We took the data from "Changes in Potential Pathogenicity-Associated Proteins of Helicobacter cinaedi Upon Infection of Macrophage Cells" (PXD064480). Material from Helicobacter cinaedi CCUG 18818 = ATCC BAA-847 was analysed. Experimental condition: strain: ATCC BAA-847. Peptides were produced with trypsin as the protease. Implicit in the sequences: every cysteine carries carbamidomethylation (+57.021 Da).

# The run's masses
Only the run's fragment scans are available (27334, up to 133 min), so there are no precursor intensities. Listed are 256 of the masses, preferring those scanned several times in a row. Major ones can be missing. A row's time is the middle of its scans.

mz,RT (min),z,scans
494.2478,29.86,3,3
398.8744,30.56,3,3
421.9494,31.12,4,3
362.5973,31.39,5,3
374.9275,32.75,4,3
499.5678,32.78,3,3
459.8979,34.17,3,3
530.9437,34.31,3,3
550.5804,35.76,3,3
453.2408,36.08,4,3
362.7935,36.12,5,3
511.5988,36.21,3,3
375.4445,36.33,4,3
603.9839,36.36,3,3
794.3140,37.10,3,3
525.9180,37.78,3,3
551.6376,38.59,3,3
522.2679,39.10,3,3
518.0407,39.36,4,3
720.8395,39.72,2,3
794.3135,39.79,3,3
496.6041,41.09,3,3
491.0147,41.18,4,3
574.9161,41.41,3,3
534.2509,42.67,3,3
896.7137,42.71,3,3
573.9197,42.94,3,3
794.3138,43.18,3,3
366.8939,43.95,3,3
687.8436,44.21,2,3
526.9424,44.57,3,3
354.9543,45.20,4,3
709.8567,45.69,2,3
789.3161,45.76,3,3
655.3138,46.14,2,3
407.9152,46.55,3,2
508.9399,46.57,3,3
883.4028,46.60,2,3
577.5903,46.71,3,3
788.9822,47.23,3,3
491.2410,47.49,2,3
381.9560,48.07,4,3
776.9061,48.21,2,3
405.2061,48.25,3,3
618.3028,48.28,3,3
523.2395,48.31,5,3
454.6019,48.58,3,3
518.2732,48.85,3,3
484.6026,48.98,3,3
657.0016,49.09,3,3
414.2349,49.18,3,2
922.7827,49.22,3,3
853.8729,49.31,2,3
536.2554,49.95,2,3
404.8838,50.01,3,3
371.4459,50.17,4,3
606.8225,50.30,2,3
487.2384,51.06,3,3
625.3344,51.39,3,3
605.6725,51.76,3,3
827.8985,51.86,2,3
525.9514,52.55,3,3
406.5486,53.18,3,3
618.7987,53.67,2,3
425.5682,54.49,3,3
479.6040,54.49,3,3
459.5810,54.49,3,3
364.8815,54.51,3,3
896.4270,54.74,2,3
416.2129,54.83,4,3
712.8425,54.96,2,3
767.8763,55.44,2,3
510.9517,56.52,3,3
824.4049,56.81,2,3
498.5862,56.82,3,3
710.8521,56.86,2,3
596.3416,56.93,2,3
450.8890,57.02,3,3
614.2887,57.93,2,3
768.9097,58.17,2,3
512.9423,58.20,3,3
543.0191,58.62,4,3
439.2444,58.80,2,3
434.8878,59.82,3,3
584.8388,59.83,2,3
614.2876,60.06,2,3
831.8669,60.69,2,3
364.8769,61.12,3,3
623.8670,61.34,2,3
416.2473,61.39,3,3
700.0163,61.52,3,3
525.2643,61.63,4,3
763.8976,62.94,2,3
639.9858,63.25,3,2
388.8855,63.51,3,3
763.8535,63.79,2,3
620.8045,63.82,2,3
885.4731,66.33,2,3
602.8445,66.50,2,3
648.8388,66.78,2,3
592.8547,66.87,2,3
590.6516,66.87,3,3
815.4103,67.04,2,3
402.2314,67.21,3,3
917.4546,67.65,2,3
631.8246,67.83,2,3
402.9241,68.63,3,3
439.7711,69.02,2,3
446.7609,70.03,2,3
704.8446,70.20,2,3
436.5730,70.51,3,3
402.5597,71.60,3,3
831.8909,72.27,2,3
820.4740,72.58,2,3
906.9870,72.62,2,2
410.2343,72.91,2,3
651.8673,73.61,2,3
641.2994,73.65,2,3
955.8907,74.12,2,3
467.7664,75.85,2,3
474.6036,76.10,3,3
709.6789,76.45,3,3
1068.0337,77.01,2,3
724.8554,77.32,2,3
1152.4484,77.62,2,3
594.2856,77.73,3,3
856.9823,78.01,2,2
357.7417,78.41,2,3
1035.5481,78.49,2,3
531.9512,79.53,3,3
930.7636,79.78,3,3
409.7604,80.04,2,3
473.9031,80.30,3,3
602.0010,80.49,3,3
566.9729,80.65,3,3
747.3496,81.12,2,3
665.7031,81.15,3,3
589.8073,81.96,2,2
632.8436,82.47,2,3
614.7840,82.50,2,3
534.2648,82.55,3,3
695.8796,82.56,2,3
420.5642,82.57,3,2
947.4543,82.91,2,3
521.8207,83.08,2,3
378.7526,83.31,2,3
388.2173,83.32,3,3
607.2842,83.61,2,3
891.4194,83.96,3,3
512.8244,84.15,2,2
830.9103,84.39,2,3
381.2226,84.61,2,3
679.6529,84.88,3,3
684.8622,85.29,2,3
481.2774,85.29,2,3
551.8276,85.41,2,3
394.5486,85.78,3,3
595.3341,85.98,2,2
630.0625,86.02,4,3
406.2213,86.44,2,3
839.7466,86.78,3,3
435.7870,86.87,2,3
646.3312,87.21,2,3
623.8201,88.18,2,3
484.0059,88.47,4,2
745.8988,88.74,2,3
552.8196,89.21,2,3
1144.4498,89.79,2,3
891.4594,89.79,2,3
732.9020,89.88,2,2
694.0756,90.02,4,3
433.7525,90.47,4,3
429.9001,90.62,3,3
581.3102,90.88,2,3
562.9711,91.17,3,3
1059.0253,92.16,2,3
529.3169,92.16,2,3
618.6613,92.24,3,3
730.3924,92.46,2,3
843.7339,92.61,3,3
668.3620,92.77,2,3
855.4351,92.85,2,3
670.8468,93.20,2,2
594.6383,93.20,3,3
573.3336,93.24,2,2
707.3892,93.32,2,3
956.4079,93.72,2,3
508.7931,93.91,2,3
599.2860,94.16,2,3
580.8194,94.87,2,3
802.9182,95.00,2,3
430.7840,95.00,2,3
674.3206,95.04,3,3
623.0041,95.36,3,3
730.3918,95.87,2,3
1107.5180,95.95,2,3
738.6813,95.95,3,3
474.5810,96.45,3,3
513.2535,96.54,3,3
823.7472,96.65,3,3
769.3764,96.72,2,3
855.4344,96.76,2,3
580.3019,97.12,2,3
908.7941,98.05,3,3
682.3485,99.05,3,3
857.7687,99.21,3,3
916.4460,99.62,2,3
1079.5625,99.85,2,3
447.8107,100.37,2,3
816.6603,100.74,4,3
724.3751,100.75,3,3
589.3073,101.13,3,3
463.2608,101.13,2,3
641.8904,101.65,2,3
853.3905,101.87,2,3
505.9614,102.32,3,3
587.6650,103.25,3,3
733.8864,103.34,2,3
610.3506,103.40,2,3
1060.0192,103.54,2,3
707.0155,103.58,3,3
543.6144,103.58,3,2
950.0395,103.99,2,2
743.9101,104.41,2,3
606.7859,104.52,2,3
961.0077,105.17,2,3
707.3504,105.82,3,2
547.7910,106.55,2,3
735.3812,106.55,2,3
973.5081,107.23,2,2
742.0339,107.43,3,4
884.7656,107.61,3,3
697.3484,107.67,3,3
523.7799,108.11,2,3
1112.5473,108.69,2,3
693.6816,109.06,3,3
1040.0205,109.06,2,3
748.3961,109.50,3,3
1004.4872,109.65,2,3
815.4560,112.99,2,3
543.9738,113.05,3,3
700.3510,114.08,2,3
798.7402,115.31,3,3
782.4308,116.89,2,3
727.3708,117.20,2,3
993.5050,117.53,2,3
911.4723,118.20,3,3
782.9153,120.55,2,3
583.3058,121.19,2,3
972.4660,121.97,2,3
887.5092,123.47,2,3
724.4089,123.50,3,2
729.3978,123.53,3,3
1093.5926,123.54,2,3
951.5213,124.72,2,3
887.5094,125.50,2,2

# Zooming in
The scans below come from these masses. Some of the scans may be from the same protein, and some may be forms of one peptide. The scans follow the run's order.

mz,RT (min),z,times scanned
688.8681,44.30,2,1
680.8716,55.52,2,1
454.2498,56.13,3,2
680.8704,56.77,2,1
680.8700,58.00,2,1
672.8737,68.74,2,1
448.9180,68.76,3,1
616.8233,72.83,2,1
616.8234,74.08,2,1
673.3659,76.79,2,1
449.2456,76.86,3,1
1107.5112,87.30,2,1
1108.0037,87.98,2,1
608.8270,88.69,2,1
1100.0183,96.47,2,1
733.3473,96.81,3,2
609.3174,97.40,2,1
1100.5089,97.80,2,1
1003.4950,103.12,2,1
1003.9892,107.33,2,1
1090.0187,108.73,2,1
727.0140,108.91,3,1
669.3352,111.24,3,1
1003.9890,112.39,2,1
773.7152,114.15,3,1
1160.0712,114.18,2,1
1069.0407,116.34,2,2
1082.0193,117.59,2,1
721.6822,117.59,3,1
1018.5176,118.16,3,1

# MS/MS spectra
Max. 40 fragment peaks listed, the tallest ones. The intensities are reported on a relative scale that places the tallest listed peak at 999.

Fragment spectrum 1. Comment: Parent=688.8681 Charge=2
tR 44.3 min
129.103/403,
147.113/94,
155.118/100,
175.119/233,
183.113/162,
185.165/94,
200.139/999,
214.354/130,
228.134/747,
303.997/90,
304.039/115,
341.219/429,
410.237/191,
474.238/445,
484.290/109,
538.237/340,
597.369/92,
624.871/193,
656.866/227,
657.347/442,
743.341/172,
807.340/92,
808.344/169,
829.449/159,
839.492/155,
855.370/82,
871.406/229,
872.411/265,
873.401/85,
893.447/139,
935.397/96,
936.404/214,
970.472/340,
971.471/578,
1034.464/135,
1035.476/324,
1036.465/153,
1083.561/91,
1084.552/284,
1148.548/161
First choice: KANAVLLEPM(ox)M(ox)K
Certainty: 0.90
From: Elongation factor G (fusA, A0AAI8MNR2)
Peak labels: 129.103 is y1-18, 147.113 is y1, 183.113 is b2-17, 200.139 is b2, 474.238 is y4-64, 484.290 is b5, 538.237 is y4, 597.369 is b6, 656.866 is p-64(2+), 829.449 is y7-64, 839.492 is b8, 893.447 is y7
Likely co-fragmented peptide: NLIVQNQM(ox)QDR (2+), giving 175.119 is y1, 228.134 is b2, 341.219 is b3, 807.340 is y6, 935.397 is y7, 1034.464 is y8

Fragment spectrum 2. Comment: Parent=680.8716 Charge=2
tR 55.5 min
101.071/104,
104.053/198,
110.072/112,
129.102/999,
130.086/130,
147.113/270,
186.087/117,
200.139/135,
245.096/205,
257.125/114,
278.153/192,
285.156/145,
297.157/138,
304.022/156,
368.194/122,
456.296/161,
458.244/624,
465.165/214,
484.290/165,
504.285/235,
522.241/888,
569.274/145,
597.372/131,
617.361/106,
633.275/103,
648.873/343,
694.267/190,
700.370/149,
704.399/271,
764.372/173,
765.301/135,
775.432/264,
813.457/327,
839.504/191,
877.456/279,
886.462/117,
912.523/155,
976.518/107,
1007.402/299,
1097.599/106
Compared with scan 1, the neutral mass is about 15.99 Da lighter. Shared peaks include scan 1's b2, b5, b6, b8 and y1. Moved by the same mass: scan 1's y4 to 522.241, y7 to 877.456.
First choice: KANAVLLEPM(ox)MK
Certainty: 0.90
Could also be: KANAVLLEPMM(ox)K (confidence 0.05)
These differ only in where the modification sits.
From: Elongation factor G (fusA, A0AAI8MNR2)
Peak labels (first sequence): 104.053 is immonium M, 129.102 is y1-18, 130.086 is y1-17, 147.113 is y1, 200.139 is b2, 257.125 is int. ANA, 278.153 is y2, 285.156 is int. NAV, 297.157 is b3-17, 368.194 is b4-17, 456.296 is a5, 458.244 is y4-64, 484.290 is b5, 522.241 is y4, 597.372 is b6, 633.275 is y5-18, 648.873 is p-64(2+), 700.370 is y6-64, 764.372 is y6, 813.457 is y7-64, 839.504 is b8, 877.456 is y7, 912.523 is y8-64, 976.518 is y8, 1097.599 is y10-64

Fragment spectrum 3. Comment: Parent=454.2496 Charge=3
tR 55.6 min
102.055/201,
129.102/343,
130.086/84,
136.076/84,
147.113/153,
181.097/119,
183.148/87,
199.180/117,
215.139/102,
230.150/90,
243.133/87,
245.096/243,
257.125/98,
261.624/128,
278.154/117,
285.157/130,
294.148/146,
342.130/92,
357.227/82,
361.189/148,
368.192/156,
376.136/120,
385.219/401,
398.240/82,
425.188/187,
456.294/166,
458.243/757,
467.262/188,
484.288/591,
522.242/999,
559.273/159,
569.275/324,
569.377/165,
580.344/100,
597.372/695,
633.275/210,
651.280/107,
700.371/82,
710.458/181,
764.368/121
Same neutral mass as scan 2, in a different charge state and at about the same time. A modification may sit on another residue here, which would move the fragments between the two sites. The peaks in common include that scan's b5, b6, y1, y4 and y6.
First choice: KANAVLLEPMM(ox)K
Certainty: 0.60
Could also be: KANAVLLEPM(ox)MK (confidence 0.40)
These differ only in where the modification sits.
From: Elongation factor G (fusA, A0AAI8MNR2)
Peak labels (first sequence): 102.055 is immonium E, 129.102 is y1-18, 130.086 is y1-17, 147.113 is y1, 215.139 is int. LE-28, 230.150 is y2-64, 243.133 is int. LE, 257.125 is int. ANA, 261.624 is y4(2+), 285.157 is int. NAV, 294.148 is y2, 357.227 is a4, 361.189 is y3-64, 368.192 is b4-17, 376.136 is int. PMM(ox), 385.219 is b4, 398.240 is int. NAVL, 425.188 is y3, 456.294 is a5, 458.243 is y4-64, 467.262 is b5-17, 484.288 is b5, 522.242 is y4, 569.377 is a6, 580.344 is b6-17, 597.372 is b6, 633.275 is y5-18, 651.280 is y5, 700.371 is y6-64, 710.458 is b7, 764.368 is y6

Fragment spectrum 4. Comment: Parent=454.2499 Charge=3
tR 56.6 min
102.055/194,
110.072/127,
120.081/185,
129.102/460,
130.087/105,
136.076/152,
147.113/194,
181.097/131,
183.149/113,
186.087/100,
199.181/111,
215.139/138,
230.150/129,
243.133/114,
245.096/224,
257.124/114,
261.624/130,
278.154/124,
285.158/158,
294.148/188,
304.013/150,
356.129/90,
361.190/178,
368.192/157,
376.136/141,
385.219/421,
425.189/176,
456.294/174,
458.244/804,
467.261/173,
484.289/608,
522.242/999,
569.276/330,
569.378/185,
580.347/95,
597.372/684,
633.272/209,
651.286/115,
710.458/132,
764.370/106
The same neutral mass as scan 2, at another charge. A modification may sit on another residue here, which would move the fragments between the two sites. Shared peaks include that scan's b5, b6, y1, y4 and y6.
First choice: KANAVLLEPMM(ox)K
Certainty: 0.50
Could also be: KANAVLLEPM(ox)MK (confidence 0.45)
These differ only in where the modification sits.
From: Elongation factor G (fusA, A0AAI8MNR2)
Peak labels (first sequence): 102.055 is immonium E, 129.102 is y1-18, 130.087 is y1-17, 147.113 is y1, 186.087 is int. AN, 215.139 is int. LE-28, 230.150 is y2-64, 243.133 is int. LE, 257.124 is int. ANA, 261.624 is y4(2+), 285.158 is int. NAV, 294.148 is y2, 361.190 is y3-64, 368.192 is b4-17, 376.136 is int. PMM(ox), 385.219 is b4, 425.189 is y3, 456.294 is a5, 458.244 is y4-64, 467.261 is b5-17, 484.289 is b5, 522.242 is y4, 569.378 is a6, 580.347 is b6-17, 597.372 is b6, 633.272 is y5-18, 651.286 is y5, 710.458 is b7, 764.370 is y6

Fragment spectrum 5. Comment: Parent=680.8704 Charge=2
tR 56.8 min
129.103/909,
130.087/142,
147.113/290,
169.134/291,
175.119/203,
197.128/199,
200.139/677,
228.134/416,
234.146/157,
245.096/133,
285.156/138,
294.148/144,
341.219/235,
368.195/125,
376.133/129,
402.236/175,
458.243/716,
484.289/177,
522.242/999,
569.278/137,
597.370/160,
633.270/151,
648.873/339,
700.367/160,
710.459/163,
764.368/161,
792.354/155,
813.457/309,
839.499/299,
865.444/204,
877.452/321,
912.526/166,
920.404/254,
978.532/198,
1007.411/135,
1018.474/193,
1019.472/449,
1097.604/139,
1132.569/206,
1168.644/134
The same precursor as scan 2. A modification may sit on another residue here, which would move the fragments between the two sites. Shared peaks include that scan's b2, b5, b6, b8, y1, y4, y6 and y7.
First choice: KANAVLLEPMM(ox)K
Certainty: 0.90
Could also be: KANAVLLEPM(ox)MK (confidence 0.10)
These differ only in where the modification sits.
From: Elongation factor G (fusA, A0AAI8MNR2)
Peak labels (first sequence): 129.103 is y1-18, 130.087 is y1-17, 147.113 is y1, 200.139 is b2, 285.156 is int. NAV, 294.148 is y2, 368.195 is b4-17, 458.243 is y4-64, 484.289 is b5, 522.242 is y4, 597.370 is b6, 633.270 is y5-18, 648.873 is p-64(2+), 700.367 is y6-64, 710.459 is b7, 764.368 is y6, 813.457 is y7-64, 839.499 is b8, 877.452 is y7, 912.526 is y8-64, 1097.604 is y10-64, 1168.644 is y11-64

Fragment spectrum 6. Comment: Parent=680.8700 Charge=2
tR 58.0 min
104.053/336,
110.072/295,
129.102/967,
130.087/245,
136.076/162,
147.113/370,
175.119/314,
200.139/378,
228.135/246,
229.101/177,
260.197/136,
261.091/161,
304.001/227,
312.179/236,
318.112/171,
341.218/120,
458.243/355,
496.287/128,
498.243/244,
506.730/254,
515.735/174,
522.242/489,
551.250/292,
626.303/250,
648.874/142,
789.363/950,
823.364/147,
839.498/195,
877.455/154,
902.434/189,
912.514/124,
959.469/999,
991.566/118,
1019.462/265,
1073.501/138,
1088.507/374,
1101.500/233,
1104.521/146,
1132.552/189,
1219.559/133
Same precursor as scan 5. A modification may sit on another residue here, which would move the fragments between the two sites. The peaks in common include that scan's b2, b8, y1, y4 and y7.
First choice: KANAVLLEPM(ox)MK
Certainty: 0.50
Could also be: KANAVLLEPMM(ox)K (confidence 0.35)
These differ only in where the modification sits.
From: Elongation factor G (fusA, A0AAI8MNR2)
Peak labels (first sequence): 104.053 is immonium M, 129.102 is y1-18, 130.087 is y1-17, 147.113 is y1, 200.139 is b2, 458.243 is y4-64, 522.242 is y4, 648.874 is p-64(2+), 839.498 is b8, 877.455 is y7

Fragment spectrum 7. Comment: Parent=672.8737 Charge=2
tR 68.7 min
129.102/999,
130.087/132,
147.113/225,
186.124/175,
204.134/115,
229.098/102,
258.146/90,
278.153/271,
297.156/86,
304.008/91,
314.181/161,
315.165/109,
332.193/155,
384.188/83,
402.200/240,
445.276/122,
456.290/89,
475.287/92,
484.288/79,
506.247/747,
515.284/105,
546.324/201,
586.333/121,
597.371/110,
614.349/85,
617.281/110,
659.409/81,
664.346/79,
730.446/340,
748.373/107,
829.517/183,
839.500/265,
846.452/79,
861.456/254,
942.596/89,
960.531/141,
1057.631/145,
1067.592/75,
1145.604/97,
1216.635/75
Against scan 5, this peptide measures about 15.99 Da lighter. Shared peaks include scan 5's b5, b6, b8 and y1. Shifted by that mass: scan 5's y2 to 278.153, y4 to 506.247, y6 to 748.373, y7 to 861.456.
First choice: KANAVLLEPMMK
Certainty: 0.99
From: Elongation factor G (fusA, A0AAI8MNR2)
Peak labels: 129.102 is y1-18, 130.087 is y1-17, 147.113 is y1, 278.153 is y2, 297.156 is b3-17, 314.181 is b3, 456.290 is a5, 484.288 is b5, 506.247 is y4, 597.371 is b6, 617.281 is y5-18, 748.373 is y6, 839.500 is b8, 861.456 is y7, 960.531 is y8, 1067.592 is b10, 1145.604 is y10, 1216.635 is y11
Likely co-fragmented peptide: TGKDLVAITLQGK (2+), giving 204.134 is y2, 332.193 is y3, 402.200 is b4, 445.276 is y4, 515.284 is b5, 546.324 is y5, 614.349 is b6, 659.409 is y6, 730.446 is y7, 829.517 is y8, 942.596 is y9, 1057.631 is y10

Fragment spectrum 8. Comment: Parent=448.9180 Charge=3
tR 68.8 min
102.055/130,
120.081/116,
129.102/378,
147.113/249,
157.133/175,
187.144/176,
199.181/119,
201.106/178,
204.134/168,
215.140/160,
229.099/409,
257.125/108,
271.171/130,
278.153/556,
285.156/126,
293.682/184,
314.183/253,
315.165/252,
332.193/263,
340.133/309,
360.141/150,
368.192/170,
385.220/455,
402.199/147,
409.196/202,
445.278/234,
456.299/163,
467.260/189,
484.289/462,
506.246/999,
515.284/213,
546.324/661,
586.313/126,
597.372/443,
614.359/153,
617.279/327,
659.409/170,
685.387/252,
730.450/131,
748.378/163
Same neutral mass as scan 7, in a different charge state and at about the same time. Recurring here: that scan's b3, b5, b6, y1, y2, y4 and y6.
First choice: KANAVLLEPMMK
Certainty: 0.99
From: Elongation factor G (fusA, A0AAI8MNR2)
Peak labels: 102.055 is immonium E, 129.102 is y1-18, 147.113 is y1, 201.106 is int. PM-28, 229.099 is int. PM, 257.125 is int. ANA, 278.153 is y2, 285.156 is int. NAV, 314.183 is b3, 360.141 is int. PMM, 368.192 is b4-17, 385.220 is b4, 409.196 is y3, 467.260 is b5-17, 484.289 is b5, 506.246 is y4, 597.372 is b6, 617.279 is y5-18, 748.378 is y6
Likely co-fragmented peptide: TGKDLVAITLQGK (3+), giving 204.134 is y2, 332.193 is y3, 402.199 is b4, 445.278 is y4, 515.284 is b5, 546.324 is y5, 659.409 is y6, 685.387 is b7, 730.450 is y7

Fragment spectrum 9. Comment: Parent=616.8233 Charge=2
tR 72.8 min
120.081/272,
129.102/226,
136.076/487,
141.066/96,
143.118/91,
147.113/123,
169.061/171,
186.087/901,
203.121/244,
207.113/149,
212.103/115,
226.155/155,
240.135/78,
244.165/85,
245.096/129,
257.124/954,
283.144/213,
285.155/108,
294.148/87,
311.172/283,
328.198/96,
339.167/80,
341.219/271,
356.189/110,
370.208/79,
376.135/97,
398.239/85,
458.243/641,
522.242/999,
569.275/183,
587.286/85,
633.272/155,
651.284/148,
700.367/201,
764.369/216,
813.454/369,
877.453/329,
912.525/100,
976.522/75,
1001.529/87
Against scan 5, this peptide measures about 128.09 Da lighter. Shared peaks include scan 5's y1, y2, y4, y6 and y7. Shifted by that mass: scan 5's b5 to 356.189 (b4 here).
First choice: ANAVLLEPMM(ox)K
Certainty: 0.90
Could also be: ANAVLLEPM(ox)MK (confidence 0.05)
These differ only in where the modification sits.
From: Elongation factor G (fusA, A0AAI8MNR2)
Peak labels (first sequence): 129.102 is y1-18, 147.113 is y1, 169.061 is b2-17, 186.087 is b2, 257.124 is b3, 285.155 is int. NAV, 294.148 is y2, 328.198 is a4, 339.167 is b4-17, 356.189 is b4, 376.135 is int. PMM(ox), 398.239 is int. NAVL, 458.243 is y4-64, 522.242 is y4, 587.286 is y5-64, 633.272 is y5-18, 651.284 is y5, 700.367 is y6-64, 764.369 is y6, 813.454 is y7-64, 877.453 is y7, 912.525 is y8-64, 976.522 is y8

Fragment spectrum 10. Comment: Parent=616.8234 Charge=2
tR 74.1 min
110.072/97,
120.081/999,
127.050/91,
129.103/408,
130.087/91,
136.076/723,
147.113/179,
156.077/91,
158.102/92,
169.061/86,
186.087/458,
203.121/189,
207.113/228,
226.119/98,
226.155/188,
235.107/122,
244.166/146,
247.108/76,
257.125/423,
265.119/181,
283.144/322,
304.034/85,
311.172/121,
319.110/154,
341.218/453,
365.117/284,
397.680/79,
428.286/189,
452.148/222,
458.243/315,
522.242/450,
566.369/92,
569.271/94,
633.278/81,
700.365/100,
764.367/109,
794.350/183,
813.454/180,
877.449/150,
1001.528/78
Same precursor as scan 9. The peaks in common include scan 9's b2, b3, y1, y4, y6 and y7.
First choice: ANAVLLEPMM(ox)K
Certainty: 0.50
Could also be: ANAVLLEPM(ox)MK (confidence 0.45)
These differ only in where the modification sits.
From: Elongation factor G (fusA, A0AAI8MNR2)
Peak labels (first sequence): 129.103 is y1-18, 130.087 is y1-17, 147.113 is y1, 169.061 is b2-17, 186.087 is b2, 257.125 is b3, 458.243 is y4-64, 522.242 is y4, 633.278 is y5-18, 700.365 is y6-64, 764.367 is y6, 813.454 is y7-64, 877.449 is y7

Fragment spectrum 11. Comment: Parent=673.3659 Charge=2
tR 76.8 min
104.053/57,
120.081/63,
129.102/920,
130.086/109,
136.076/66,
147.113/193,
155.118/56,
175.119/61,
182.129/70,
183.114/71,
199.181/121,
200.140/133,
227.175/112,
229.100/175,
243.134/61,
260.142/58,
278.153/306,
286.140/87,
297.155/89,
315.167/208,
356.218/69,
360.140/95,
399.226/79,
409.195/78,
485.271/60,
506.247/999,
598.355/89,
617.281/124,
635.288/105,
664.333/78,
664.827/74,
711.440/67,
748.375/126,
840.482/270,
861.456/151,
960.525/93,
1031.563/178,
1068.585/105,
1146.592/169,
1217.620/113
Compared with scan 7, the neutral mass is about 0.98 Da heavier. Recurring here: that scan's y1, y2, y4, y6, y7 and y8. Moved by the same mass: that scan's b3 to 315.167, b5 to 485.271, b6 to 598.355, b8 to 840.482, b10 to 1068.585.
First choice: KAN(deam)AVLLEPMMK
Certainty: 0.99
From: Elongation factor G (fusA, A0AAI8MNR2)
Peak labels: 104.053 is immonium M, 129.102 is y1-18, 130.086 is y1-17, 147.113 is y1, 182.129 is b2-18, 183.114 is b2-17, 199.181 is int. LL-28, 200.140 is b2, 227.175 is int. LL, 229.100 is int. PM, 243.134 is int. LE, 260.142 is y2-18, 278.153 is y2, 286.140 is int. N(deam)AV, 297.155 is b3-18, 315.167 is b3, 356.218 is int. LLE, 360.140 is int. PMM, 399.226 is int. N(deam)AVL, 409.195 is y3, 485.271 is b5, 506.247 is y4, 598.355 is b6, 617.281 is y5-18, 635.288 is y5, 711.440 is b7, 748.375 is y6, 840.482 is b8, 861.456 is y7, 960.525 is y8, 1031.563 is y9, 1068.585 is b10, 1146.592 is y10, 1217.620 is y11

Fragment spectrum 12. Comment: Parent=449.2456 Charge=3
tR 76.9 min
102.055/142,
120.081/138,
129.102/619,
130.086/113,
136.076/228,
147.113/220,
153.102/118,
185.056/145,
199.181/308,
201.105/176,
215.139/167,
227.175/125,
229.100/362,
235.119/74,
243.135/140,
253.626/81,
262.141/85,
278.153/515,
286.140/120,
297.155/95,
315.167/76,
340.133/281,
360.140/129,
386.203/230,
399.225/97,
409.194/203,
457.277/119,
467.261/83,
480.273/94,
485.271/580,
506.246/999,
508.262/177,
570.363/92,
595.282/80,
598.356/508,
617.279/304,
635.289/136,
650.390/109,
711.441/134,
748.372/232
Same neutral mass as scan 11, at another charge and at about the same time. The peaks in common include that scan's b6, b7, y1, y2, y3, y4, y5 and y6.
First choice: KAN(deam)AVLLEPMMK
Certainty: 0.98
From: Elongation factor G (fusA, A0AAI8MNR2)
Peak labels: 102.055 is immonium E, 129.102 is y1-18, 130.086 is y1-17, 147.113 is y1, 199.181 is int. LL-28, 201.105 is int. PM-28, 215.139 is int. LE-28, 227.175 is int. LL, 229.100 is int. PM, 243.135 is int. LE, 253.626 is y4(2+), 278.153 is y2, 286.140 is int. N(deam)AV, 297.155 is b3-18, 315.167 is b3, 360.140 is int. PMM, 386.203 is b4, 399.225 is int. N(deam)AVL, 409.194 is y3, 457.277 is a5, 467.261 is b5-18, 485.271 is b5, 506.246 is y4, 570.363 is a6, 598.356 is b6, 617.279 is y5-18, 635.289 is y5, 711.441 is b7, 748.372 is y6

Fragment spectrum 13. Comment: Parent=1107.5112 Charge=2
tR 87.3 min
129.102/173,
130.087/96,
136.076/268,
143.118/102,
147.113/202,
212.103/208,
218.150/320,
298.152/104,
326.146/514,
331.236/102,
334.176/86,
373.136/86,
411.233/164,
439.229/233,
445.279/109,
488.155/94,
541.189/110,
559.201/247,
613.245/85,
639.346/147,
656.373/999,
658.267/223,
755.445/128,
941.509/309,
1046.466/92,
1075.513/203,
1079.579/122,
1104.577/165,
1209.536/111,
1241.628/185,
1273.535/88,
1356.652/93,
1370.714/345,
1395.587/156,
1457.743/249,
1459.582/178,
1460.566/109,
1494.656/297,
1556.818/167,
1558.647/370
First choice: GIYTM(ox)EFDHYGEVPNNIAK
Certainty: 0.99
From: Elongation factor G (fusA, A0AAI8MNR2)
Peak labels: 129.102 is y1-18, 130.087 is y1-17, 136.076 is immonium Y, 143.118 is a2, 147.113 is y1, 212.103 is int. PN, 218.150 is y2, 326.146 is int. PNN, 331.236 is y3, 334.176 is b3, 439.229 is int. PNNI, 445.279 is y4, 639.346 is y6-17, 656.373 is y6, 755.445 is y7, 941.509 is y9, 1075.513 is p-64(2+), 1104.577 is y10, 1241.628 is y11, 1273.535 is b10, 1356.652 is y12, 1395.587 is b12-64, 1459.582 is b12, 1494.656 is b13-64, 1558.647 is b13

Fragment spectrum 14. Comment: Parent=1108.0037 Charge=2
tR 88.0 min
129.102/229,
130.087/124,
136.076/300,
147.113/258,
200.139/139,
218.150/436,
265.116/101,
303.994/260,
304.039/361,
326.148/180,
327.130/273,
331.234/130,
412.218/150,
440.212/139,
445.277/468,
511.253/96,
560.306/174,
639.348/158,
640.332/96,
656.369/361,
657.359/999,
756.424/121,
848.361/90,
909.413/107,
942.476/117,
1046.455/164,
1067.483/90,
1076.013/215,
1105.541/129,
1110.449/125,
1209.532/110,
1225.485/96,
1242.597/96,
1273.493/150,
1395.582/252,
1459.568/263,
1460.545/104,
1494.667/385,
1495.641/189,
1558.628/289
Relative to scan 13, the neutral mass is about 0.99 Da heavier. Shared peaks include scan 13's b12, b13, y1, y2, y3 and y4. Moved by the same mass: scan 13's y6 to 657.359, y7 to 756.424, y9 to 942.476, y10 to 1105.541, y11 to 1242.597.
First choice: GIYTM(ox)EFDHYGEVPN(deam)NIAK
Certainty: 0.90
Could also be: GIYTM(ox)EFDHYGEVPNN(deam)IAK (confidence 0.10)
These differ only in where the modification sits.
From: Elongation factor G (fusA, A0AAI8MNR2)
Peak labels (first sequence): 129.102 is y1-18, 130.087 is y1-17, 136.076 is immonium Y, 147.113 is y1, 200.139 is y2-18, 218.150 is y2, 265.116 is int. YT, 327.130 is int. PN(deam)N, 331.234 is y3, 440.212 is int. PN(deam)NI, 445.277 is y4, 511.253 is int. PN(deam)NIA, 560.306 is y5, 640.332 is y6-17, 657.359 is y6, 756.424 is y7, 942.476 is y9, 1046.455 is b9-64, 1105.541 is y10, 1110.449 is b9, 1242.597 is y11, 1395.582 is b12-64, 1459.568 is b12, 1558.628 is b13

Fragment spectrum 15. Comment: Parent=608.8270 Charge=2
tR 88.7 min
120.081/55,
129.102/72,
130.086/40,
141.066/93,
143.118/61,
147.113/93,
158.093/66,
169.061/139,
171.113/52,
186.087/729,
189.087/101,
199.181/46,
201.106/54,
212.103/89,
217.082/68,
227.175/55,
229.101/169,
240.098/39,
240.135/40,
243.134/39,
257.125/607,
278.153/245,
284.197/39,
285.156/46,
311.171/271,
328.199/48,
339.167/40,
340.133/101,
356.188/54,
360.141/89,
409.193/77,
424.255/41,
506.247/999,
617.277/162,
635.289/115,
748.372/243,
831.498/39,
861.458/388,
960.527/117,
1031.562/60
Against scan 9, this peptide measures about 15.99 Da lighter. Shared peaks include that scan's b2, b3 and y1. Moved by the same mass: that scan's y2 to 278.153, y4 to 506.247, y5 to 635.289, y6 to 748.372, y7 to 861.458.
First choice: ANAVLLEPMMK
Certainty: 0.99
From: Elongation factor G (fusA, A0AAI8MNR2)
Peak labels: 129.102 is y1-18, 130.086 is y1-17, 143.118 is int. AV-28, 147.113 is y1, 158.093 is a2, 169.061 is b2-17, 171.113 is int. AV, 186.087 is b2, 199.181 is int. LL-28, 201.106 is int. PM-28, 227.175 is int. LL, 229.101 is int. PM, 240.098 is b3-17, 243.134 is int. LE, 257.125 is b3, 278.153 is y2, 284.197 is int. AVL, 285.156 is int. NAV, 339.167 is b4-17, 360.141 is int. PMM, 409.193 is y3, 506.247 is y4, 617.277 is y5-18, 635.289 is y5, 748.372 is y6, 861.458 is y7, 960.527 is y8, 1031.562 is y9

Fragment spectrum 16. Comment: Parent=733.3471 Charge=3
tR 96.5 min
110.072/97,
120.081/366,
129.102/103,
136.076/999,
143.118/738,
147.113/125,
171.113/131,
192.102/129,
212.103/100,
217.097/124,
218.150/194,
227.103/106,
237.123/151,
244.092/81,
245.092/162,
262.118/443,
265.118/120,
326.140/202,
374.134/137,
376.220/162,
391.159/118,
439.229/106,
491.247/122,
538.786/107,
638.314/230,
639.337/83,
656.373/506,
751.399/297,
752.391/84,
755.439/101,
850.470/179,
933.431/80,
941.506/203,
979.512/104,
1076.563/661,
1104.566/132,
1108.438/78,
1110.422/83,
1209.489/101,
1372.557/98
Relative to scan 13, this peptide measures about 15.99 Da lighter. Shared peaks include that scan's y1, y2, y6, y7, y9 and y10.
First choice: GIYTMEFDHYGEVPNNIAK
Certainty: 0.90
From: Elongation factor G (fusA, A0AAI8MNR2)
Peak labels: 110.072 is immonium H, 120.081 is immonium F, 129.102 is y1-18, 136.076 is immonium Y, 143.118 is a2, 147.113 is y1, 171.113 is b2, 212.103 is int. PN, 218.150 is y2, 237.123 is int. YT-28, 265.118 is int. YT, 439.229 is int. PNNI, 656.373 is y6, 755.439 is y7, 941.506 is y9, 1104.566 is y10
Likely co-fragmented peptide: FNEPEVLFDTGAK (2+), giving 262.118 is b2, 376.220 is y4, 391.159 is b3, 491.247 is y5, 638.314 is y6, 751.399 is y7, 850.470 is y8, 979.512 is y9, 1076.563 is y10

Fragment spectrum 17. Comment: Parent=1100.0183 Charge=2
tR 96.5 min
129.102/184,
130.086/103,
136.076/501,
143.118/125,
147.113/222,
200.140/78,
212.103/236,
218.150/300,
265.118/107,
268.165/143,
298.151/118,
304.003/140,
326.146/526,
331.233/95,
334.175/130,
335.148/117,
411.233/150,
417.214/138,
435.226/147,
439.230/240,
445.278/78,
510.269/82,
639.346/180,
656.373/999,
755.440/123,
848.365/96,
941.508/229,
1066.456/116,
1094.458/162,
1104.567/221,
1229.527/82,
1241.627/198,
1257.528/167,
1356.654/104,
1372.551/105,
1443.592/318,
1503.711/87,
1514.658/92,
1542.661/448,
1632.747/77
First choice: GIYTMEFDHYGEVPNNIAK via the M+1 peak
Certainty: 0.99
From: Elongation factor G (fusA, A0AAI8MNR2)
Peak labels: 129.102 is y1-18, 130.086 is y1-17, 136.076 is immonium Y, 143.118 is a2, 147.113 is y1, 200.140 is y2-18, 212.103 is int. PN, 218.150 is y2, 265.118 is int. YT, 326.146 is int. PNN, 331.233 is y3, 334.175 is b3, 417.214 is b4-18, 435.226 is b4, 439.230 is int. PNNI, 445.278 is y4, 510.269 is int. PNNIA, 639.346 is y6-17, 656.373 is y6, 755.440 is y7, 941.508 is y9, 1094.458 is b9, 1104.567 is y10, 1229.527 is a10, 1241.627 is y11, 1257.528 is b10, 1356.654 is y12, 1443.592 is b12, 1503.711 is y13, 1514.658 is a13, 1542.661 is b13, 1632.747 is y14

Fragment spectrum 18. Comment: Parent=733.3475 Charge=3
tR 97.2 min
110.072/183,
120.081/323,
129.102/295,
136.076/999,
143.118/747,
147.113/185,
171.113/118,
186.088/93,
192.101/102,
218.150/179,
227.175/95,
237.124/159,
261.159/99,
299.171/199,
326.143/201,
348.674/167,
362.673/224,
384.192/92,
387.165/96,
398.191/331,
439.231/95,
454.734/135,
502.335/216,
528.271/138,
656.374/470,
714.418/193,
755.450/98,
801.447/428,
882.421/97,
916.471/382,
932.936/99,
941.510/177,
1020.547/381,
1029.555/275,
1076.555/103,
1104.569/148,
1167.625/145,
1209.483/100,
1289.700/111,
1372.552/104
The same precursor as scan 16. Recurring here: scan 16's b2, y1, y2, y6, y7, y9 and y10.
First choice: GIYTMEFDHYGEVPNNIAK
Certainty: 0.99
From: Elongation factor G (fusA, A0AAI8MNR2)
Peak labels: 110.072 is immonium H, 120.081 is immonium F, 129.102 is y1-18, 136.076 is immonium Y, 143.118 is a2, 147.113 is y1, 171.113 is b2, 218.150 is y2, 299.171 is int. NIA, 439.231 is int. PNNI, 656.374 is y6, 755.450 is y7, 932.936 is y16(2+), 941.510 is y9, 1104.569 is y10
Likely co-fragmented peptide: SAKGENHAIFLLDSPDIITR (3+), giving 502.335 is y4, 714.418 is y6, 801.447 is y7, 916.471 is y8, 1029.555 is y9

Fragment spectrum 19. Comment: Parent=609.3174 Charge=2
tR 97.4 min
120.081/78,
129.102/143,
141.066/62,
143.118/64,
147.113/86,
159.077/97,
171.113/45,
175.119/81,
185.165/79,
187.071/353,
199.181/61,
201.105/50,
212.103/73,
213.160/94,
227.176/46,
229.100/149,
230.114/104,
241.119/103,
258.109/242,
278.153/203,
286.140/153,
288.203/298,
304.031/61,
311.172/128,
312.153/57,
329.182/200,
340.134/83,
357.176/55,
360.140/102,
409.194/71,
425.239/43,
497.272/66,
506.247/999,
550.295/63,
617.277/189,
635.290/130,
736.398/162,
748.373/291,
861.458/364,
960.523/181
Relative to scan 15, this peptide measures about 0.98 Da heavier. The peaks in common include scan 15's y1, y2, y3, y4, y5, y6, y7 and y8. Shifted by that mass: scan 15's b2 to 187.071, b3 to 258.109.
First choice: AN(deam)AVLLEPMMK
Certainty: 0.98
From: Elongation factor G (fusA, A0AAI8MNR2)
Peak labels: 129.102 is y1-18, 143.118 is int. AV-28, 147.113 is y1, 159.077 is a2, 171.113 is int. AV, 185.165 is int. VL-28, 187.071 is b2, 199.181 is int. LL-28, 201.105 is int. PM-28, 213.160 is int. VL, 227.176 is int. LL, 229.100 is int. PM, 230.114 is a3, 258.109 is b3, 278.153 is y2, 286.140 is int. N(deam)AV, 329.182 is a4, 357.176 is b4, 360.140 is int. PMM, 409.194 is y3, 506.247 is y4, 617.277 is y5-18, 635.290 is y5, 748.373 is y6, 861.458 is y7, 960.523 is y8

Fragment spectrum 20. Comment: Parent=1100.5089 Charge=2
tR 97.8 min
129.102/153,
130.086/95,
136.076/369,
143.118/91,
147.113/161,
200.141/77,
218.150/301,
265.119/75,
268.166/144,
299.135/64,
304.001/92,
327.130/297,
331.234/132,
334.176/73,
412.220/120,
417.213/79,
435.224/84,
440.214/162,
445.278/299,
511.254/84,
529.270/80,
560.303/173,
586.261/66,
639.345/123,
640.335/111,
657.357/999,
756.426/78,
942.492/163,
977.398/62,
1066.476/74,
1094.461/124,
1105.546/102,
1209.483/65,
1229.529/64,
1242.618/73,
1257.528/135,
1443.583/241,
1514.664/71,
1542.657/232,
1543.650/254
First choice: GIYTMEFDHYGEVPN(deam)NIAK via the M+1 peak
Certainty: 0.75
Could also be: GIYTMEFDHYGEVPNN(deam)IAK via the M+1 peak (confidence 0.15)
From: Elongation factor G (fusA, A0AAI8MNR2)
Peak labels (first sequence): 129.102 is y1-18, 130.086 is y1-17, 136.076 is immonium Y, 143.118 is a2, 147.113 is y1, 200.141 is y2-18, 218.150 is y2, 265.119 is int. YT, 327.130 is int. PN(deam)N, 331.234 is y3, 334.176 is b3, 417.213 is b4-18, 435.224 is b4, 440.214 is int. PN(deam)NI, 445.278 is y4, 511.254 is int. PN(deam)NIA, 560.303 is y5, 640.335 is y6-17, 657.357 is y6, 756.426 is y7, 942.492 is y9, 1094.461 is b9, 1105.546 is y10, 1229.529 is a10, 1242.618 is y11, 1257.528 is b10, 1443.583 is b12, 1514.664 is a13, 1542.657 is b13, 1543.650 is b13+i

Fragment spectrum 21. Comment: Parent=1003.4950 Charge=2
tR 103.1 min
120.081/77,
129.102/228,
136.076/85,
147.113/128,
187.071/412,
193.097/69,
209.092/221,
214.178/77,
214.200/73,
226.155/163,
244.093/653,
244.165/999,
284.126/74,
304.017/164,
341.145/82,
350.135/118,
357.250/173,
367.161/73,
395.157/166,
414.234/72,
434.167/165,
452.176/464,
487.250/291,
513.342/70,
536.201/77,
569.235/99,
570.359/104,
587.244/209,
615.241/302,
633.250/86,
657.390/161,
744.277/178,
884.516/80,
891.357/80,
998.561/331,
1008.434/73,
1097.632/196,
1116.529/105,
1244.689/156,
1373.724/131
First choice: EPGEGYEFVNNISGGVIPK
Certainty: 0.99
From: Elongation factor G (fusA, A0AAI8MNR2)
Peak labels: 120.081 is immonium F, 129.102 is y1-18, 136.076 is immonium Y, 147.113 is y1, 187.071 is int. GE, 209.092 is b2-18, 226.155 is y2-18, 244.093 is int. GEG, 244.165 is y2, 284.126 is b3, 341.145 is int. PGEG, 350.135 is int. EGY, 357.250 is y3, 395.157 is b4-18, 452.176 is b5-18, 513.342 is y5, 570.359 is y6, 615.241 is b6-18, 633.250 is b6, 657.390 is y7, 744.277 is b7-18, 884.516 is y9, 891.357 is b8-18, 998.561 is y10, 1008.434 is b9, 1097.632 is y11, 1244.689 is y12, 1373.724 is y13

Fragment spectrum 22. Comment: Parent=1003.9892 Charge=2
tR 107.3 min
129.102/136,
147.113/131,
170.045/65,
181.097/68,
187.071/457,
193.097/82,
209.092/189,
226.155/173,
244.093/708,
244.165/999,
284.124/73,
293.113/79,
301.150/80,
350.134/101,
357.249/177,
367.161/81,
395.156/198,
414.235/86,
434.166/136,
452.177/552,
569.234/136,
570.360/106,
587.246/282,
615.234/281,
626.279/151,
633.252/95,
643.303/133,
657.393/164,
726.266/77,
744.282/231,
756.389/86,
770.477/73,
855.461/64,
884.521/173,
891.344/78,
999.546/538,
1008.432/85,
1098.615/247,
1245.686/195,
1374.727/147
Against scan 21, this peptide measures about 0.99 Da heavier. Shared peaks include that scan's b6, b9, y1, y2, y3, y6, y7 and y9. Moved by the same mass: scan 21's y10 to 999.546, y11 to 1098.615, y12 to 1245.686, y13 to 1374.727.
First choice: EPGEGYEFVN(deam)NISGGVIPK
Certainty: 0.95
From: Elongation factor G (fusA, A0AAI8MNR2)
Peak labels: 129.102 is y1-18, 147.113 is y1, 187.071 is int. GE, 209.092 is b2-18, 226.155 is y2-18, 244.093 is int. GEG, 244.165 is y2, 284.124 is b3, 293.113 is int. YE, 301.150 is int. SGGV, 350.134 is int. EGY, 357.249 is y3, 395.156 is b4-18, 452.177 is b5-18, 570.360 is y6, 633.252 is b6, 657.393 is y7, 744.282 is b7-18, 770.477 is y8, 884.521 is y9, 891.344 is b8-18, 999.546 is y10, 1008.432 is b9, 1098.615 is y11, 1245.686 is y12, 1374.727 is y13

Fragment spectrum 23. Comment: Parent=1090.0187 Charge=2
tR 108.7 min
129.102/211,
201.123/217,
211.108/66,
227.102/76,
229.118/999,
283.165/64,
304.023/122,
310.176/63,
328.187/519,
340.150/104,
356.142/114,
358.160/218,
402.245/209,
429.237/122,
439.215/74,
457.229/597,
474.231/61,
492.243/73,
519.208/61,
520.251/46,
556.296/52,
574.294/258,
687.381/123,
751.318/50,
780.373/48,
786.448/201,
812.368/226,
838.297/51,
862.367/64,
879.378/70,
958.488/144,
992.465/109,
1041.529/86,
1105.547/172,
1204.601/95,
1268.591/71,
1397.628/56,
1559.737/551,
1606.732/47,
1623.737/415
First choice: VEVEVPEEYM(ox)GDVIGDLNR
Certainty: 0.99
From: Elongation factor G (fusA, A0AAI8MNR2)
Peak labels: 201.123 is a2, 211.108 is b2-18, 227.102 is int. PE, 229.118 is b2, 310.176 is b3-18, 328.187 is b3, 340.150 is int. EVE-18, 356.142 is int. PEE, 358.160 is int. EVE, 402.245 is y3, 429.237 is a4, 439.215 is b4-18, 457.229 is b4, 519.208 is int. PEEY, 556.296 is b5, 574.294 is y5, 687.381 is y6, 780.373 is y14-64(2+), 786.448 is y7, 812.368 is y14(2+), 958.488 is y9, 1041.529 is y10-64, 1204.601 is y11-64, 1268.591 is y11, 1397.628 is y12, 1559.737 is y14-64, 1623.737 is y14

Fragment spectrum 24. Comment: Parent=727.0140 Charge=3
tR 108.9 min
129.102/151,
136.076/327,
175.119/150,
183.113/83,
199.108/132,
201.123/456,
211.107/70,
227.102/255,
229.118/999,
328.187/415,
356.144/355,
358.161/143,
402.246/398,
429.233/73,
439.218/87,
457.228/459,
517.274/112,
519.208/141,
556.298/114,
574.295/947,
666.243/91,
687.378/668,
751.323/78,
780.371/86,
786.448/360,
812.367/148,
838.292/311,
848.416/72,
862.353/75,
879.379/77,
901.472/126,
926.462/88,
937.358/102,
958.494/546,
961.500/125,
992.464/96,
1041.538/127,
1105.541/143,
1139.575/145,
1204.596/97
The same neutral mass as scan 23, at another charge and at about the same time. Shared peaks include that scan's b4, b5, y3, y5, y6, y7, y9 and y14(2+).
First choice: VEVEVPEEYM(ox)GDVIGDLNR
Certainty: 0.99
From: Elongation factor G (fusA, A0AAI8MNR2)
Peak labels: 136.076 is immonium Y, 175.119 is y1, 199.108 is int. PE-28, 201.123 is a2, 211.107 is b2-18, 227.102 is int. PE, 229.118 is b2, 328.187 is b3, 356.144 is int. PEE, 358.161 is int. EVE, 402.246 is y3, 429.233 is a4, 439.218 is b4-18, 457.228 is b4, 517.274 is y4, 519.208 is int. PEEY, 556.298 is b5, 574.295 is y5, 666.243 is int. PEEYM(ox), 687.378 is y6, 780.371 is y14-64(2+), 786.448 is y7, 812.367 is y14(2+), 901.472 is y8, 958.494 is y9, 1041.538 is y10-64, 1204.596 is y11-64
Likely co-fragmented peptide: AYKEAGLDLLIIQCANMQK (3+), giving 751.323 is y6, 848.416 is b8, 879.379 is y7, 961.500 is b9, 992.464 is y8

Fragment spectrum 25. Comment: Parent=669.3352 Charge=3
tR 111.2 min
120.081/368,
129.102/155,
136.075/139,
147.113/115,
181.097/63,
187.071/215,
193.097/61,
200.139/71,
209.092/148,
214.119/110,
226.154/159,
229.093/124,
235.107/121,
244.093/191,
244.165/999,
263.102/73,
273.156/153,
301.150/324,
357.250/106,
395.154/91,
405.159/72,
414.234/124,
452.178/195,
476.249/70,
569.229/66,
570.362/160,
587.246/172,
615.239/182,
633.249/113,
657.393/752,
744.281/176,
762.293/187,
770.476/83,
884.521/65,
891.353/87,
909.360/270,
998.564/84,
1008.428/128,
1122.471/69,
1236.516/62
Same neutral mass as scan 21, at another charge, but 8 min later. The peaks in common include that scan's b9, y1, y2, y3, y6, y7, y9 and y10.
First choice: EPGEGYEFVNNISGGVIPK
Certainty: 0.99
From: Elongation factor G (fusA, A0AAI8MNR2)
Peak labels: 120.081 is immonium F, 129.102 is y1-18, 136.075 is immonium Y, 147.113 is y1, 187.071 is int. GE, 209.092 is b2-18, 214.119 is int. VN, 226.154 is y2-18, 229.093 is int. NN, 244.093 is int. GEG, 244.165 is y2, 301.150 is int. SGGV, 357.250 is y3, 395.154 is b4-18, 452.178 is b5-18, 570.362 is y6, 615.239 is b6-18, 633.249 is b6, 657.393 is y7, 744.281 is b7-18, 762.293 is b7, 770.476 is y8, 884.521 is y9, 891.353 is b8-18, 909.360 is b8, 998.564 is y10, 1008.428 is b9, 1122.471 is b10, 1236.516 is b11

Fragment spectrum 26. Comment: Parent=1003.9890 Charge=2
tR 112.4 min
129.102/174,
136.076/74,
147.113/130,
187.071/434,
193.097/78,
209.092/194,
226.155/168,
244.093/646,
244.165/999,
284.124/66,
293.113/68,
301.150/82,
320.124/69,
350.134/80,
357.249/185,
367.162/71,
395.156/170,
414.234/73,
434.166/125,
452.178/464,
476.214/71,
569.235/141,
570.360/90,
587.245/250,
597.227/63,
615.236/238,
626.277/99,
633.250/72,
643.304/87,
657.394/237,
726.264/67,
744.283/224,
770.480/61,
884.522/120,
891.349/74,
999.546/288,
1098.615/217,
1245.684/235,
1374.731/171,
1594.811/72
Same precursor as scan 22, but 5 min later. Shared peaks include scan 22's y6, y7, y8, y9, y10, y11, y12 and y13.
First choice: EPGEGYEFVN(deam)NISGGVIPK
Certainty: 0.95
From: Elongation factor G (fusA, A0AAI8MNR2)
Peak labels: 129.102 is y1-18, 136.076 is immonium Y, 147.113 is y1, 187.071 is int. GE, 209.092 is b2-18, 226.155 is y2-18, 244.093 is int. GEG, 244.165 is y2, 284.124 is b3, 293.113 is int. YE, 301.150 is int. SGGV, 350.134 is int. EGY, 357.249 is y3, 395.156 is b4-18, 452.178 is b5-18, 476.214 is int. FVN(deam)N, 570.360 is y6, 615.236 is b6-18, 633.250 is b6, 657.394 is y7, 744.283 is b7-18, 770.480 is y8, 884.522 is y9, 891.349 is b8-18, 999.546 is y10, 1098.615 is y11, 1245.684 is y12, 1374.731 is y13, 1594.811 is y15

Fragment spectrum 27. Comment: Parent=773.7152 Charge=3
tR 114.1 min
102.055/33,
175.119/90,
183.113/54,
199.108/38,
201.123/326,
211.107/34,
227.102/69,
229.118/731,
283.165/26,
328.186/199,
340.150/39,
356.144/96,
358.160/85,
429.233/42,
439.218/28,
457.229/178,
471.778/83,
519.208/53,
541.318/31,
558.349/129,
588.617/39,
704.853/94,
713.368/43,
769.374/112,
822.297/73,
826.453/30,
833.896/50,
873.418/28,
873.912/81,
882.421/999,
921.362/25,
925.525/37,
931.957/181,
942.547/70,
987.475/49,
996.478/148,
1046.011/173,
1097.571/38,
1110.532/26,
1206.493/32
Compared with scan 23, this peptide measures about 140.10 Da heavier. Recurring here: that scan's b2, b3 and b4. Shifted by that mass, divided by the ion's charge: scan 23's y14(2+) to 882.421 (y15(2+) here).
First choice: VEVEVPEEYMGDVIGDLNRR
Certainty: 0.99
From: Elongation factor G (fusA, A0AAI8MNR2)
Peak labels: 102.055 is immonium E, 175.119 is y1, 199.108 is int. PE-28, 201.123 is a2, 211.107 is b2-18, 227.102 is int. PE, 229.118 is b2, 328.186 is b3, 340.150 is int. EVE-18, 356.144 is int. PEE, 358.160 is int. EVE, 429.233 is a4, 439.218 is b4-18, 457.229 is b4, 471.778 is y8(2+), 519.208 is int. PEEY, 541.318 is y4-17, 558.349 is y4, 704.853 is y12(2+), 713.368 is y6-17, 769.374 is y13(2+), 826.453 is y7-17, 833.896 is y14(2+), 873.418 is y15-18(2+), 873.912 is y15-17(2+), 882.421 is y15(2+), 925.525 is y8-17, 931.957 is y16(2+), 942.547 is y8, 987.475 is y17-18(2+), 996.478 is y17(2+), 1046.011 is y18(2+), 1097.571 is y10-17, 1110.532 is y19(2+)

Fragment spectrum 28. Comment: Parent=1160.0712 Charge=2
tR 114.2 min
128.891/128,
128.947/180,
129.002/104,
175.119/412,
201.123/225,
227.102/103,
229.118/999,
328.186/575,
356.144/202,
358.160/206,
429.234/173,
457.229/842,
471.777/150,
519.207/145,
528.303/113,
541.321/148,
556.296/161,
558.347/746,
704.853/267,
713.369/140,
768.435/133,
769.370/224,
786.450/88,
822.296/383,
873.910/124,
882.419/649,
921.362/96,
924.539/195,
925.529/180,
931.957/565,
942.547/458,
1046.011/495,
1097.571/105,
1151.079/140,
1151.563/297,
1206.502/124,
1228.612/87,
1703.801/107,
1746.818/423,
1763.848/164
The same neutral mass as scan 27, at another charge and at about the same time. Shared peaks include that scan's y1, y4, y8, y12(2+), y13(2+), y15(2+), y16(2+) and y18(2+).
First choice: VEVEVPEEYMGDVIGDLNRR
Certainty: 0.90
From: Elongation factor G (fusA, A0AAI8MNR2)
Peak labels: 175.119 is y1, 201.123 is a2, 227.102 is int. PE, 229.118 is b2, 328.186 is b3, 356.144 is int. PEE, 358.160 is int. EVE, 429.234 is a4, 457.229 is b4, 519.207 is int. PEEY, 528.303 is a5, 541.321 is y4-17, 556.296 is b5, 558.347 is y4, 704.853 is y12(2+), 713.369 is y6-17, 769.370 is y13(2+), 873.910 is y15-17(2+), 882.419 is y15(2+), 924.539 is y8-18, 931.957 is y16(2+), 942.547 is y8, 1046.011 is y18(2+), 1097.571 is y10-17, 1151.563 is p-17(2+), 1228.612 is y11-17, 1746.818 is y15-17, 1763.848 is y15

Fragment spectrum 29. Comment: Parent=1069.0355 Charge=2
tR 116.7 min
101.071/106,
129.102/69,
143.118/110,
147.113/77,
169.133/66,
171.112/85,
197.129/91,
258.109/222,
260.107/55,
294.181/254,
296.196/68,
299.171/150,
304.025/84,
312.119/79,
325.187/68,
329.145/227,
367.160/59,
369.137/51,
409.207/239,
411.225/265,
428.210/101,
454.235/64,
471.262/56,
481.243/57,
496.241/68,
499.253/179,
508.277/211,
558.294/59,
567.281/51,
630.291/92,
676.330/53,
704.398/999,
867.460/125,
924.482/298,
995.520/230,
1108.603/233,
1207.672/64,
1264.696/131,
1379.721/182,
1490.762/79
First choice: GIQEAMQN(deam)GVLAGYPVVDFK
Certainty: 0.99
From: Elongation factor G (fusA, A0AAI8MNR2)
Peak labels: 101.071 is immonium Q, 129.102 is y1-18, 143.118 is a2, 147.113 is y1, 169.133 is int. PV-28, 171.112 is b2, 197.129 is int. PV, 258.109 is int. QE, 260.107 is int. MQ, 294.181 is y2, 296.196 is int. PVV, 299.171 is b3, 329.145 is int. QEA, 409.207 is y3, 411.225 is int. PVVD, 428.210 is b4, 481.243 is b5-18, 499.253 is b5, 508.277 is y4, 558.294 is int. PVVDF, 630.291 is b6, 704.398 is y6, 867.460 is y7, 924.482 is y8, 995.520 is y9, 1108.603 is y10, 1207.672 is y11, 1264.696 is y12, 1379.721 is y13, 1490.762 is y14-17

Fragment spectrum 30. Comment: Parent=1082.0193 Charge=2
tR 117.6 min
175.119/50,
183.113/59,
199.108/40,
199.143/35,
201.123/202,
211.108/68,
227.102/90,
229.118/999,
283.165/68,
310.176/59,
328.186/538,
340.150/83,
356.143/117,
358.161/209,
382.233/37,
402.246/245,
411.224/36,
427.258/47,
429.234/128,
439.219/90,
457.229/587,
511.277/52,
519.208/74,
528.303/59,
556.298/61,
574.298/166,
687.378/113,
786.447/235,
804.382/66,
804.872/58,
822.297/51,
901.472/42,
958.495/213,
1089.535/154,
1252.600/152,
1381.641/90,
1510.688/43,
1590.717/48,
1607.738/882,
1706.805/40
Relative to scan 24, the neutral mass is about 16.00 Da lighter. Recurring here: scan 24's b5, y1, y3, y5, y6, y7, y8 and y9.
First choice: VEVEVPEEYMGDVIGDLNR
Certainty: 0.99
From: Elongation factor G (fusA, A0AAI8MNR2)
Peak labels: 175.119 is y1, 199.108 is int. PE-28, 201.123 is a2, 211.108 is b2-18, 227.102 is int. PE, 229.118 is b2, 310.176 is b3-18, 328.186 is b3, 340.150 is int. EVE-18, 356.143 is int. PEE, 358.161 is int. EVE, 402.246 is y3, 429.234 is a4, 439.219 is b4-18, 457.229 is b4, 519.208 is int. PEEY, 528.303 is a5, 556.298 is b5, 574.298 is y5, 687.378 is y6, 786.447 is y7, 901.472 is y8, 958.495 is y9, 1089.535 is y10, 1252.600 is y11, 1381.641 is y12, 1510.688 is y13, 1590.717 is y14-17, 1607.738 is y14, 1706.805 is y15

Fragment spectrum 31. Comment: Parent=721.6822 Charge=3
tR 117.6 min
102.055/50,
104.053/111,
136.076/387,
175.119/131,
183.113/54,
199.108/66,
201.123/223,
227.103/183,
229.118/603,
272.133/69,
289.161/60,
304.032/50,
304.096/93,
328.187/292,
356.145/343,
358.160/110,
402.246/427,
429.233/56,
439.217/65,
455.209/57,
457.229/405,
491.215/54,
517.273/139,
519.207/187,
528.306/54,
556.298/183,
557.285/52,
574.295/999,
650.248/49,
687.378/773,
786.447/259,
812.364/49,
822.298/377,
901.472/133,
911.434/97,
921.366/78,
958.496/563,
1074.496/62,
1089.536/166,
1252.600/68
Same neutral mass as scan 30, at another charge and at about the same time. The peaks in common include scan 30's y3, y5, y6, y7, y8, y9, y10 and y11.
First choice: VEVEVPEEYMGDVIGDLNR
Certainty: 0.99
From: Elongation factor G (fusA, A0AAI8MNR2)
Peak labels: 102.055 is immonium E, 104.053 is immonium M, 136.076 is immonium Y, 175.119 is y1, 199.108 is int. PE-28, 201.123 is a2, 227.103 is int. PE, 229.118 is b2, 272.133 is y2-17, 289.161 is y2, 304.096 is int. MGD, 328.187 is b3, 356.145 is int. PEE, 358.160 is int. EVE, 402.246 is y3, 429.233 is a4, 439.217 is b4-18, 457.229 is b4, 517.273 is y4, 519.207 is int. PEEY, 528.306 is a5, 556.298 is b5, 574.295 is y5, 650.248 is int. PEEYM, 687.378 is y6, 786.447 is y7, 901.472 is y8, 911.434 is b8, 958.496 is y9, 1074.496 is b9, 1089.536 is y10, 1252.600 is y11

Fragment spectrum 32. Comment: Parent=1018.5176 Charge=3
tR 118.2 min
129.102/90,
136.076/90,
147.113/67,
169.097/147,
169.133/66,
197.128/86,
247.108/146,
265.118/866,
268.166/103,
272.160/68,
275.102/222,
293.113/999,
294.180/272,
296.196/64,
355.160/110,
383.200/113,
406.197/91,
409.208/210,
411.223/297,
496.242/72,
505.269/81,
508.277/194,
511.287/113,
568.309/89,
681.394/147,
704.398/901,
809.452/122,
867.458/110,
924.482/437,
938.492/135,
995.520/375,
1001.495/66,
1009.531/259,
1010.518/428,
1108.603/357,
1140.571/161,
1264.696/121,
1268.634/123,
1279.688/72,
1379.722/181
First choice: EYIPAVDKGIQEAMQN(deam)GVLAGYPVVDFK via the M+1 peak
Certainty: 0.90
From: Elongation factor G (fusA, A0AAI8MNR2)
Peak labels: 129.102 is y1-18, 136.076 is immonium Y, 147.113 is y1, 169.097 is int. PA, 169.133 is int. PV-28, 197.128 is int. PV, 265.118 is a2, 268.166 is int. PAV, 275.102 is b2-18, 293.113 is b2, 294.180 is y2, 296.196 is int. PVV, 406.197 is b3, 409.208 is y3, 411.223 is int. PVVD, 508.277 is y4, 511.287 is int. PAVDK, 568.309 is int. PAVDKG, 704.398 is y6, 867.458 is y7, 924.482 is y8, 995.520 is y9, 1108.603 is y10, 1264.696 is y12, 1379.722 is y13

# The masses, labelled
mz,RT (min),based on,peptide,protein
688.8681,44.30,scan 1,KANAVLLEPM(ox)M(ox)K,fusA
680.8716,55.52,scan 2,KANAVLLEPM(ox)MK (site uncertain),fusA
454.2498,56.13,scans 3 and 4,KANAVLLEPMM(ox)K (site uncertain),fusA
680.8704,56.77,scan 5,KANAVLLEPMM(ox)K (site uncertain),fusA
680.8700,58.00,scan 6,KANAVLLEPM(ox)MK (site uncertain),fusA
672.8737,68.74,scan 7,KANAVLLEPMMK,fusA
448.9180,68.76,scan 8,KANAVLLEPMMK,fusA
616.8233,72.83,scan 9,ANAVLLEPMM(ox)K (site uncertain),fusA
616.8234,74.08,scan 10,ANAVLLEPMM(ox)K (site uncertain),fusA
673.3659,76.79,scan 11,KAN(deam)AVLLEPMMK,fusA
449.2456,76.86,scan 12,KAN(deam)AVLLEPMMK,fusA
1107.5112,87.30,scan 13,GIYTM(ox)EFDHYGEVPNNIAK,fusA
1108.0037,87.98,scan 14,GIYTM(ox)EFDHYGEVPN(deam)NIAK (site uncertain),fusA
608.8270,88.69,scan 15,ANAVLLEPMMK,fusA
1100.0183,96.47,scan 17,GIYTMEFDHYGEVPNNIAK via the M+1 peak,fusA
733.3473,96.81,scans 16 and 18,GIYTMEFDHYGEVPNNIAK,fusA
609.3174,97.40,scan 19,AN(deam)AVLLEPMMK,fusA
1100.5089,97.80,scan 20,GIYTMEFDHYGEVPN(deam)NIAK via the M+1 peak (uncertain),fusA
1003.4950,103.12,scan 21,EPGEGYEFVNNISGGVIPK,fusA
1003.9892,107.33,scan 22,EPGEGYEFVN(deam)NISGGVIPK,fusA
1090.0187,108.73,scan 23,VEVEVPEEYM(ox)GDVIGDLNR,fusA
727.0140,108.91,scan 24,VEVEVPEEYM(ox)GDVIGDLNR,fusA
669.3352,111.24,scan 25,EPGEGYEFVNNISGGVIPK,fusA
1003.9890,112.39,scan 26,EPGEGYEFVN(deam)NISGGVIPK,fusA
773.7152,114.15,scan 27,VEVEVPEEYMGDVIGDLNRR,fusA
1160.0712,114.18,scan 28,VEVEVPEEYMGDVIGDLNRR,fusA
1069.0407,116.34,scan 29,GIQEAMQN(deam)GVLAGYPVVDFK,fusA
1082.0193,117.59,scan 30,VEVEVPEEYMGDVIGDLNR,fusA
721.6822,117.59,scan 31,VEVEVPEEYMGDVIGDLNR,fusA
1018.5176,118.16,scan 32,EYIPAVDKGIQEAMQN(deam)GVLAGYPVVDFK via the M+1 peak,fusA

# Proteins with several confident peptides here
- Scans 1, 2, 3, 4, 5, 6, 7, 8, 9, 10, 11, 12, 13, 14, 15, 16, 17, 18, 19, 20, 21, 22, 23, 24, 25, 26, 27, 28, 29, 30, 31 and 32: 8 peptides of Elongation factor G (fusA, A0AAI8MNR2). These scans cover residues 517-563, 595-626 and 666-684 of its 692 residues.